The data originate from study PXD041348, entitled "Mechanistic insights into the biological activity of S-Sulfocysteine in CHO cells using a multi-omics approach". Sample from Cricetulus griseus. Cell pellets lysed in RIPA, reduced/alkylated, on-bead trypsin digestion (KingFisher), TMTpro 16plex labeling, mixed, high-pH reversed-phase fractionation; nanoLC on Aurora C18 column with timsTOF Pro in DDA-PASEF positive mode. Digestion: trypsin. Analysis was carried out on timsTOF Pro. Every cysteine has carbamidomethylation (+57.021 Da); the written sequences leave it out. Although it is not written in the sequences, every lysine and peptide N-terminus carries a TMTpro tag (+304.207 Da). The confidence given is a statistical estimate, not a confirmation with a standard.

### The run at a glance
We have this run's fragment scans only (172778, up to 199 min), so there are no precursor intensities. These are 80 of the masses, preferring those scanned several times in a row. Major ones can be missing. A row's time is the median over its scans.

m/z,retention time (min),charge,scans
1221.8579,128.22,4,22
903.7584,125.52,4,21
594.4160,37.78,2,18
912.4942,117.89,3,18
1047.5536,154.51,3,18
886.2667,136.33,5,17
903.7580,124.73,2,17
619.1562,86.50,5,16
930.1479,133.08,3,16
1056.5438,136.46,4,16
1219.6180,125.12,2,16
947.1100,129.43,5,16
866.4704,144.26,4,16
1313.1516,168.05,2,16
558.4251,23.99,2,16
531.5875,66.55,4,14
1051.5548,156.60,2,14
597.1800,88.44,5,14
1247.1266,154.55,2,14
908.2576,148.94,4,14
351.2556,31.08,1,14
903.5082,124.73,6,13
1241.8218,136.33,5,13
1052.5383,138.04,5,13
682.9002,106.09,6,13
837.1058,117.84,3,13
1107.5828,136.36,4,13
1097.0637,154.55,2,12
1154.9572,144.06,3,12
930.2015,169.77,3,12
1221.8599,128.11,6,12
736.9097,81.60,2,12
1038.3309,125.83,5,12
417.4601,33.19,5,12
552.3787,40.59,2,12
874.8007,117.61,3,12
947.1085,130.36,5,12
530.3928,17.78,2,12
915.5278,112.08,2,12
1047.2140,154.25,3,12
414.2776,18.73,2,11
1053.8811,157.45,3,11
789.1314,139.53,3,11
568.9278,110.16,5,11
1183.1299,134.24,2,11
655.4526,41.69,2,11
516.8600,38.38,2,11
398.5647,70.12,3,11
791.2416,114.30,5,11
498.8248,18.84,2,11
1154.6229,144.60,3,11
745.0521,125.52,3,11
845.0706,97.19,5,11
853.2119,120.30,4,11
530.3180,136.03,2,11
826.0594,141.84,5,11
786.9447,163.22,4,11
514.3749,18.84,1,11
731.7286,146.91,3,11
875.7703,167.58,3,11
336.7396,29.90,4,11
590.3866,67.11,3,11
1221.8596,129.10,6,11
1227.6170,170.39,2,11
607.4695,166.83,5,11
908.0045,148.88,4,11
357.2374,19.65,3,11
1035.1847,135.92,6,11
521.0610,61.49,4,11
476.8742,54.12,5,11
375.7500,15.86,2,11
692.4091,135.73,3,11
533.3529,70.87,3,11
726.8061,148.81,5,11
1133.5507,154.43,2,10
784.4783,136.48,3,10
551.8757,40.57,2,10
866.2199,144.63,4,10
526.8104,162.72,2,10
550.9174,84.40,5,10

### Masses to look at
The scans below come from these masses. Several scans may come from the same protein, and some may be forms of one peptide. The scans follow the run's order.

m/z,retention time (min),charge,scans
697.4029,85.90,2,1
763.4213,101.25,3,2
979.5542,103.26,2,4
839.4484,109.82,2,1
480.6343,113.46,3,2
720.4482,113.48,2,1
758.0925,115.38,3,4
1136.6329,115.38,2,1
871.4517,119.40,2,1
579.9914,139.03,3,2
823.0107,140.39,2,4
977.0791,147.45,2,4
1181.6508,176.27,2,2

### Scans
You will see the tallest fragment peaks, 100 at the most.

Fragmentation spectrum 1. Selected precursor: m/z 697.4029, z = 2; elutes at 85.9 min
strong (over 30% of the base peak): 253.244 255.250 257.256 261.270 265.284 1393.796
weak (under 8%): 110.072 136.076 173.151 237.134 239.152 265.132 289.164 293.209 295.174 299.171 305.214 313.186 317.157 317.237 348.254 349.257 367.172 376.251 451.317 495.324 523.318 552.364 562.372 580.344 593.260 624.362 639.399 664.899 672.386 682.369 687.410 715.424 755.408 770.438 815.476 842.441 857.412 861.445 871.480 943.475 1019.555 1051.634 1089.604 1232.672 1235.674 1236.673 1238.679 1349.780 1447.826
Suggested sequence: AFTMSTK
Probability correct: 90%
Protein: NPC intracellular cholesterol transporter 1 precursor (NPC1, Q9JLG3)
What each peak is: intact tag (305.214); a1 (348.254); b1 (376.251); y1 (451.317); a2 (495.324); b2 (523.318); y2 (552.364); b3 (624.362); y3 (639.399); b4 (755.408); y4 (770.438); b5 (842.441); y5 (871.480); b6 (943.475); prec (1393.796)

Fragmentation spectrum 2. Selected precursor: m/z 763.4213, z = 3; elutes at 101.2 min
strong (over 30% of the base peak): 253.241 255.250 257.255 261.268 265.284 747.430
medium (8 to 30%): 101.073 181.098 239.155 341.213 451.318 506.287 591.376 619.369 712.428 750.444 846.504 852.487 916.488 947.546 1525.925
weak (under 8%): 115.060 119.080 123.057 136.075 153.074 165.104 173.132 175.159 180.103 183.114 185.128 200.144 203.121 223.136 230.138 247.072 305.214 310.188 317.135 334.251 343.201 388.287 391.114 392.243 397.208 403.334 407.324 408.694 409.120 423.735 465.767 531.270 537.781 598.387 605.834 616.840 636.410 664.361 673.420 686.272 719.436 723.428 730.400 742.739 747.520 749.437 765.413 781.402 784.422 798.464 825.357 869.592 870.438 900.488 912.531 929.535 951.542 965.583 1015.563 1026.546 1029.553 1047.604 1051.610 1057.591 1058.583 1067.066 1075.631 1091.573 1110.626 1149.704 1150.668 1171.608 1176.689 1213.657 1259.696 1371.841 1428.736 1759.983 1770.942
Suggested sequence: SNLQVTQPTVGM[+15.9949]NFK
Probability correct: 99%
Protein: Small ribosomal subunit protein eS17 (RPS17, P63274)
What each peak is: intact tag (305.214); b1 (392.243); y1 (451.318); b2 (506.287); a3 (591.376); y2 (598.387); b3 (619.369); y3 (712.428); a4 (719.436); b4-NH3 (730.400); b4 (747.430); b5 (846.504); y5-CH4SO (852.487); y5 (916.488); b6-H2O (929.535); b6 (947.546); y6 (1015.563); b7-H2O (1057.591); b7-NH3 (1058.583); y8 (1213.657)

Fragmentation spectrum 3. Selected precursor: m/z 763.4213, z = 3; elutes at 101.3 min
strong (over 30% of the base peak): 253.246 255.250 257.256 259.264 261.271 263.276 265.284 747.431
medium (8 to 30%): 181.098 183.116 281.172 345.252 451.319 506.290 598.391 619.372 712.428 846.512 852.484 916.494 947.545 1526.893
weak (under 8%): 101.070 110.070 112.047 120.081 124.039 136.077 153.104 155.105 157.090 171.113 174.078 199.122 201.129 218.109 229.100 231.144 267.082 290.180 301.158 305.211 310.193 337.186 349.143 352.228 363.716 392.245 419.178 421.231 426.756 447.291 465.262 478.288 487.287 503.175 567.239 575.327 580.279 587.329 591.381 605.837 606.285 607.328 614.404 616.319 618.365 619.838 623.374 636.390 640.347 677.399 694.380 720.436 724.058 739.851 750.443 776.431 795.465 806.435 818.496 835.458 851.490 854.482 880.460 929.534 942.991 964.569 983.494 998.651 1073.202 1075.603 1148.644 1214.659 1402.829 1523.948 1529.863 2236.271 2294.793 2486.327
The same precursor as scan 2 and at about the same time. Recurring here: that scan's b3, b4, b5, b6, y1, y2, y3 and y5.
Suggested sequence: SNLQVTQPTVGM[+15.9949]NFK
Probability correct: 99%
Protein: Small ribosomal subunit protein eS17 (RPS17, P63274)
What each peak is: immonium Q (101.070); immonium F (120.081); intact tag (305.211); b1 (392.245); y1 (451.319); a2 (478.288); b2 (506.290); a3 (591.381); y2 (598.391); y8²⁺ (607.328); b3 (619.372); y3 (712.428); b4 (747.431); y4-CH4SO (795.465); y12²⁺ (835.458); b5 (846.512); y5-CH4SO (852.484); y5 (916.494); b6-H2O (929.534); b6 (947.545); b7 (1075.603)

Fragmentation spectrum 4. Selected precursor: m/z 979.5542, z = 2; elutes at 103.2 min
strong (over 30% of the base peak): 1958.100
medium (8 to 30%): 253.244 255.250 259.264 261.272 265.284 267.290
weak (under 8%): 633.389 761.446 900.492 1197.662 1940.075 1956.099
Suggested sequence: QVTQPTVGMNFK
Probability correct: 90%
Protein: Small ribosomal subunit protein eS17 (RPS17, P63274)
What each peak is: b3 (633.389); b4 (761.446); y5 (900.492); y8 (1197.662); prec (1958.100)

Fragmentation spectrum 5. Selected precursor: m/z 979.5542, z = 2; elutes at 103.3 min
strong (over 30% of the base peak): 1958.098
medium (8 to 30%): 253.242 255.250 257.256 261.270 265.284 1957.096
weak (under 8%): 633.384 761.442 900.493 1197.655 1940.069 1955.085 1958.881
Same precursor as scan 4 and at about the same time. Shared peaks include scan 4's b3, b4, y5 and y8.
Suggested sequence: QVTQPTVGMNFK
Probability correct: 90%
Protein: Small ribosomal subunit protein eS17 (RPS17, P63274)
What each peak is: b3 (633.384); b4 (761.442); y5 (900.493); y8 (1197.655); prec (1958.098)

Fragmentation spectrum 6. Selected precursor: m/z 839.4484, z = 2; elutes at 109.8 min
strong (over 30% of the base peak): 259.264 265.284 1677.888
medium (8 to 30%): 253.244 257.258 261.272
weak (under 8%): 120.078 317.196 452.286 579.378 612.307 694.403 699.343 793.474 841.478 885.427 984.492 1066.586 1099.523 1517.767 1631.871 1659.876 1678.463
Suggested sequence: FCSWVDQK
Probability correct: 90%
Protein: Phosphoglycerate mutase (Bpgm, G3IE24)
What each peak is: immonium F (120.078); b1 (452.286); y2 (579.378); b2 (612.307); y3 (694.403); b3 (699.343); y4 (793.474); b4 (885.427); b5 (984.492); y6 (1066.586); b6 (1099.523); prec (1677.888)

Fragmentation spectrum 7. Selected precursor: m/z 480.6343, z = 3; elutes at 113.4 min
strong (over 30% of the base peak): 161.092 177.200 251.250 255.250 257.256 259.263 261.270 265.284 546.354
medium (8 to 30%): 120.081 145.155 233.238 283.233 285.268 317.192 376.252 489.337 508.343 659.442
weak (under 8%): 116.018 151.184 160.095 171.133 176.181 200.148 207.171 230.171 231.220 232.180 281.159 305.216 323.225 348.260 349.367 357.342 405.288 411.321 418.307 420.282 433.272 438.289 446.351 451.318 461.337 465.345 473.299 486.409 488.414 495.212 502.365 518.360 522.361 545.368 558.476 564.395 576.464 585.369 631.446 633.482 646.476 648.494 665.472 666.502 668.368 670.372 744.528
Suggested sequence: ALGILCGK
Probability correct: 90%
Protein: NPC intracellular cholesterol transporter 1 precursor (NPC1, Q9JLG3)
What each peak is: intact tag (305.216); a1 (348.260); b1 (376.252); y1 (451.318); a2 (461.337); b2 (489.337); y2 (508.343); a3 (518.360); b3 (546.354); a4 (631.446); b4 (659.442); y3 (668.368)

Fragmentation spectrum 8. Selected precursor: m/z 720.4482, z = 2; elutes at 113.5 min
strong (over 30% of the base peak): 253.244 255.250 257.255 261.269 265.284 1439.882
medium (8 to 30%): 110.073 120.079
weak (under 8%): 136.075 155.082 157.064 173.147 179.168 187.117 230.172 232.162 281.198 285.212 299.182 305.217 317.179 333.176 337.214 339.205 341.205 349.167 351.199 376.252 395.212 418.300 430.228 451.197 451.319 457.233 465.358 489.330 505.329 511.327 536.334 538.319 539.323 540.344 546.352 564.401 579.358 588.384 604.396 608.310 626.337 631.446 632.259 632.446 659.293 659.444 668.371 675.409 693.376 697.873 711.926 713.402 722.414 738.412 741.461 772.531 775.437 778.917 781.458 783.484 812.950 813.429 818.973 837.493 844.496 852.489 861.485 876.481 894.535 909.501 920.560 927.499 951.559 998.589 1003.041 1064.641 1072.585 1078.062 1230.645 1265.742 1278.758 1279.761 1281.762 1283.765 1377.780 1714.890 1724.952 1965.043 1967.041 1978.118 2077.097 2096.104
Same neutral mass as scan 7, in a different charge state and at about the same time. Recurring here: that scan's b1, b2, b3, b4, y1 and y3.
Suggested sequence: ALGILCGK
Probability correct: 90%
Protein: NPC intracellular cholesterol transporter 1 precursor (NPC1, Q9JLG3)
What each peak is: b1 (376.252); y1 (451.319); b2 (489.330); b3 (546.352); a4 (631.446); b4 (659.444); y3 (668.371); prec-NH3²⁺ (711.926); b5 (772.531); y4 (781.458); y5 (894.535); y6 (951.559); y7 (1064.641); prec (1439.882)

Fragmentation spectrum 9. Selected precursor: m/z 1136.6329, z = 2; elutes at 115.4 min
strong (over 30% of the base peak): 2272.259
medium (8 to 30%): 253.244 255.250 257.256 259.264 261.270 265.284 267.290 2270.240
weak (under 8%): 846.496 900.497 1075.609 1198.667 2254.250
Compared with scan 3, the neutral mass is about 15.99 Da lighter. The peaks in common include that scan's b5 and b7. Moved by the same mass: scan 3's y5 to 900.497.
Suggested sequence: SNLQVTQPTVGMNFK
Probability correct: 60%
Protein: Small ribosomal subunit protein eS17 (RPS17, P63274), if the peptide is right
What each peak is: b5 (846.496); y5 (900.497); b7 (1075.609); prec (2272.259)

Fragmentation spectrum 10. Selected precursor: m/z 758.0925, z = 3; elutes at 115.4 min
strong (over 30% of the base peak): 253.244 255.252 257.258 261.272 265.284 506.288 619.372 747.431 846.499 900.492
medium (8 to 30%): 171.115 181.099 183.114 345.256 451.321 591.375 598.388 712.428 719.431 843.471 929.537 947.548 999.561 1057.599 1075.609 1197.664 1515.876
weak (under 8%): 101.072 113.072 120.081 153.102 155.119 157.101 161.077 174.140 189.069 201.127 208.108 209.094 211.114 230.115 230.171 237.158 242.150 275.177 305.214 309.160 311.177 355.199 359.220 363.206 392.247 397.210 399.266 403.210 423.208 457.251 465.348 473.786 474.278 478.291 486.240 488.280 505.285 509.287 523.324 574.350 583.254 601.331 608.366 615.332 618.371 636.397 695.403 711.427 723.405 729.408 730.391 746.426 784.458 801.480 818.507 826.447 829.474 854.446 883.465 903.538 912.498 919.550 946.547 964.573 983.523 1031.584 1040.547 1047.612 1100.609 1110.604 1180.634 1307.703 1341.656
Against scan 2, this peptide measures about 15.99 Da lighter. The peaks in common include scan 2's b2, b3, b4, b5, b6, y1, y2 and y3. Shifted by that mass: that scan's y5 to 900.492, y6 to 999.561, y8 to 1197.664.
Suggested sequence: SNLQVTQPTVGMNFK
Probability correct: 99%
Protein: Small ribosomal subunit protein eS17 (RPS17, P63274)
What each peak is: immonium Q (101.072); immonium F (120.081); internal GM (189.069); internal TQ (230.115); internal LQ (242.150); intact tag (305.214); internal PTVG (355.199); b1 (392.247); y1 (451.321); a2 (478.291); internal PTVGM (486.240); b2-H2O (488.280); b2 (506.288); a3 (591.375); y2 (598.388); b3 (619.372); y3-NH3 (695.403); y3 (712.428); b4 (747.431); a5 (818.507); y4-NH3 (826.447); b5-NH3 (829.474); y4 (843.471); b5 (846.499); y5-NH3 (883.465); y5 (900.492); a6 (919.550); b6-H2O (929.537); b6 (947.548); y6 (999.561); a7 (1047.612); b7-H2O (1057.599); b7 (1075.609); y7 (1100.609); y8-NH3 (1180.634); y8 (1197.664); y9-H2O (1307.703)

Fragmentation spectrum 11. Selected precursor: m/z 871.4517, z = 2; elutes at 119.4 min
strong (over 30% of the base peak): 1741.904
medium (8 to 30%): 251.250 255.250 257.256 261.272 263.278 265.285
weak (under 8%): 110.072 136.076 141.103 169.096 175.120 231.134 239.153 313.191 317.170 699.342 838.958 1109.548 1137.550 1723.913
Suggested sequence: YACGLWGLSPASR
Probability correct: 60%
Protein: Splicing factor 1 (Sf1, A0A9J7FMT2), if the peptide is right
What each peak is: immonium Y (136.076); y1 (175.120); b3 (699.342); prec (1741.904)

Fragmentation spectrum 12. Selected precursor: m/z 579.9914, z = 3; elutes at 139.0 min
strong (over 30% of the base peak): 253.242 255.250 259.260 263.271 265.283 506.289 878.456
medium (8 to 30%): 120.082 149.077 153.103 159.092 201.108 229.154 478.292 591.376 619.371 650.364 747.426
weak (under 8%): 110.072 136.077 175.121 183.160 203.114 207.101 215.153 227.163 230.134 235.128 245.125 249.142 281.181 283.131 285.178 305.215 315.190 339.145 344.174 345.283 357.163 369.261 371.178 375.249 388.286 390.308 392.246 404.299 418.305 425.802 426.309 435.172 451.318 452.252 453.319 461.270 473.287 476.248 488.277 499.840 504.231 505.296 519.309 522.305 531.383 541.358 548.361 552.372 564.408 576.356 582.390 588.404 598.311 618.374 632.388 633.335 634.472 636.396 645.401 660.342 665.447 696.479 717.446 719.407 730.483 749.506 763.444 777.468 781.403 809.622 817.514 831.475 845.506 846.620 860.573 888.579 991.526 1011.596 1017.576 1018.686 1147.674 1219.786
Suggested sequence: SNLQLPMQFLSR
Probability correct: 99%
Protein: NPC intracellular cholesterol transporter 1 precursor (NPC1, Q9JLG3)
What each peak is: immonium F (120.082); y1 (175.121); y2-NH3 (245.125); intact tag (305.215); b1 (392.246); a2 (478.292); b2-H2O (488.277); b2 (506.289); y4 (522.305); a3 (591.376); b3 (619.371); y5-NH3 (633.335); y5 (650.364); b4 (747.426); y6 (781.403); y7 (878.456); y8 (991.526)

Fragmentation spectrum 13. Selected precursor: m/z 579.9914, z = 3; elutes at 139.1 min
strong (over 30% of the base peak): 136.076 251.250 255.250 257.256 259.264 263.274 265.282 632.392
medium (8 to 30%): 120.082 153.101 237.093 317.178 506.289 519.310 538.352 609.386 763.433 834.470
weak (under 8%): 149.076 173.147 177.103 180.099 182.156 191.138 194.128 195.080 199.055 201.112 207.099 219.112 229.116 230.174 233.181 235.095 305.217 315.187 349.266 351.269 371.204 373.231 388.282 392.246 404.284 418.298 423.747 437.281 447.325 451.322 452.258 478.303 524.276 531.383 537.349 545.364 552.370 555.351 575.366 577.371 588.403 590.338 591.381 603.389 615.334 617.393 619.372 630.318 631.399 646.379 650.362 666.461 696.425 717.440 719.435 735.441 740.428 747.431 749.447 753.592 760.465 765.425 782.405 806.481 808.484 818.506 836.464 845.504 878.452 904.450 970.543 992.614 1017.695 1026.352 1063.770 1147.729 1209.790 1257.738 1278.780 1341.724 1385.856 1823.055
Same precursor as scan 12 and at about the same time. Recurring here: that scan's b1, b2, b3, b4, y5 and y7.
Suggested sequence: SNLQLPMQFLSR
Probability correct: 90%
Protein: NPC intracellular cholesterol transporter 1 precursor (NPC1, Q9JLG3)
What each peak is: immonium F (120.082); b1 (392.246); b2 (506.289); a3 (591.381); b3 (619.372); y5 (650.362); a4 (719.435); b4 (747.431); y7 (878.452)

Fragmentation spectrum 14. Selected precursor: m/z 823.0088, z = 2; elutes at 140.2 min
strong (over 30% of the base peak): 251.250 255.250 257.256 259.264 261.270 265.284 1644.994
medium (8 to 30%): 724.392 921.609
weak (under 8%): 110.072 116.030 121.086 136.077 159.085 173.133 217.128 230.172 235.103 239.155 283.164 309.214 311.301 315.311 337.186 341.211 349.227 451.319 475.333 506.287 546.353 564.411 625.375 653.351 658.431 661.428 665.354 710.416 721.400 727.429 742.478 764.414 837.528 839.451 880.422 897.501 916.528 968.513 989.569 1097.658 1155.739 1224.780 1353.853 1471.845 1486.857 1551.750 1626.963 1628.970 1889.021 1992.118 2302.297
Suggested sequence: NSFAPFLLK
Probability correct: 55%
Protein: NPC intracellular cholesterol transporter 1 precursor (NPC1, Q9JLG3), if the peptide is right
What each peak is: y1 (451.319); b2 (506.287); b3 (653.351); b4 (724.392); y5 (921.609); b6 (968.513); prec (1644.994)

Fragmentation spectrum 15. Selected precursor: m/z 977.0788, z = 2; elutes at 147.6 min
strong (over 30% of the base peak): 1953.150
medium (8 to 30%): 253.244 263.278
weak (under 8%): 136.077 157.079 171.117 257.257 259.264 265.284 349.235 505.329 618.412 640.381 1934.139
Suggested sequence: TVIPGMPTVIPPGLTR
Probability correct: 60%
Protein: Splicing factor 1 (Sf1, A0A9J7FMT2), if the peptide is right
What each peak is: b2 (505.329); b3 (618.412); y6 (640.381); prec (1953.150)

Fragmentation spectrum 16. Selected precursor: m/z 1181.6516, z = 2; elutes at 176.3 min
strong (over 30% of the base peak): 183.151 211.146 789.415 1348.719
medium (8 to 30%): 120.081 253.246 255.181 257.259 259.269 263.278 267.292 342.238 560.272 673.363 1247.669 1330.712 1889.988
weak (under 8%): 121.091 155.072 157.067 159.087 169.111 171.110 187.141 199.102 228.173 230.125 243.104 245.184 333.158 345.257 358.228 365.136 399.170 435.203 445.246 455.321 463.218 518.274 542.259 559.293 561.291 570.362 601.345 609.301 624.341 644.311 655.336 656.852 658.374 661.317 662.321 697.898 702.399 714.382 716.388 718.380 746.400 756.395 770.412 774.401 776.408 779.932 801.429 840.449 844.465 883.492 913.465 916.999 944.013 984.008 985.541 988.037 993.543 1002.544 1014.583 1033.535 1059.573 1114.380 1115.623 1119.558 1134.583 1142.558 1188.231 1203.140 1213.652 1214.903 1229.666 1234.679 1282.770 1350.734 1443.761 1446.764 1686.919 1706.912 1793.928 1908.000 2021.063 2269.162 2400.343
Suggested sequence: NNGQAPFTITPIFSDLPIL
Probability correct: 99%
Protein: NPC intracellular cholesterol transporter 1 precursor (NPC1, Q9JLG3)
What each peak is: immonium F (120.081); y2 (245.184); y3 (342.238); internal PIFS (445.246); y4 (455.321); internal IFSD (463.218); internal PIFSD (560.272); b4 (718.380); b5 (789.415); y9 (1014.583); b7 (1033.535); y10 (1115.623); b8 (1134.583); b9-H2O (1229.666); b9 (1247.669); b10-H2O (1330.712); b10 (1348.719); b16 (2021.063)

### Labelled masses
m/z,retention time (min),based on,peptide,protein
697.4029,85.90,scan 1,AFTMSTK,NPC1
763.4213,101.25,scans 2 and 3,SNLQVTQPTVGM[+15.9949]NFK,RPS17
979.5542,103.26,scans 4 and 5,QVTQPTVGMNFK,RPS17
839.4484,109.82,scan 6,FCSWVDQK,Bpgm
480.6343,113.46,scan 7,ALGILCGK,NPC1
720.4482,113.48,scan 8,ALGILCGK,NPC1
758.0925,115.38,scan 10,SNLQVTQPTVGMNFK,RPS17
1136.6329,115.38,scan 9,SNLQVTQPTVGMNFK (uncertain),"RPS17, if the peptide is right"
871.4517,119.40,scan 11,YACGLWGLSPASR (uncertain),"Sf1, if the peptide is right"
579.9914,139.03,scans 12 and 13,SNLQLPMQFLSR,NPC1
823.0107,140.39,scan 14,NSFAPFLLK (uncertain),"NPC1, if the peptide is right"
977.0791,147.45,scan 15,TVIPGMPTVIPPGLTR (uncertain),"Sf1, if the peptide is right"
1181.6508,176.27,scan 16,NNGQAPFTITPIFSDLPIL,NPC1

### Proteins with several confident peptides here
- Scans 1, 7, 8, 12, 13 and 16: 4 peptides of NPC intracellular cholesterol transporter 1 precursor (NPC1, Q9JLG3). These scans cover residues 85-96, 172-179, 197-215 and 1173-1179 of its 1277 residues. Scan 14 may belong here too.
- Scans 2, 3, 4, 5 and 10: 2 peptides of Small ribosomal subunit protein eS17 (RPS17, P63274). These scans cover residues 115-129 of its 135 residues. Scan 9 may belong here too.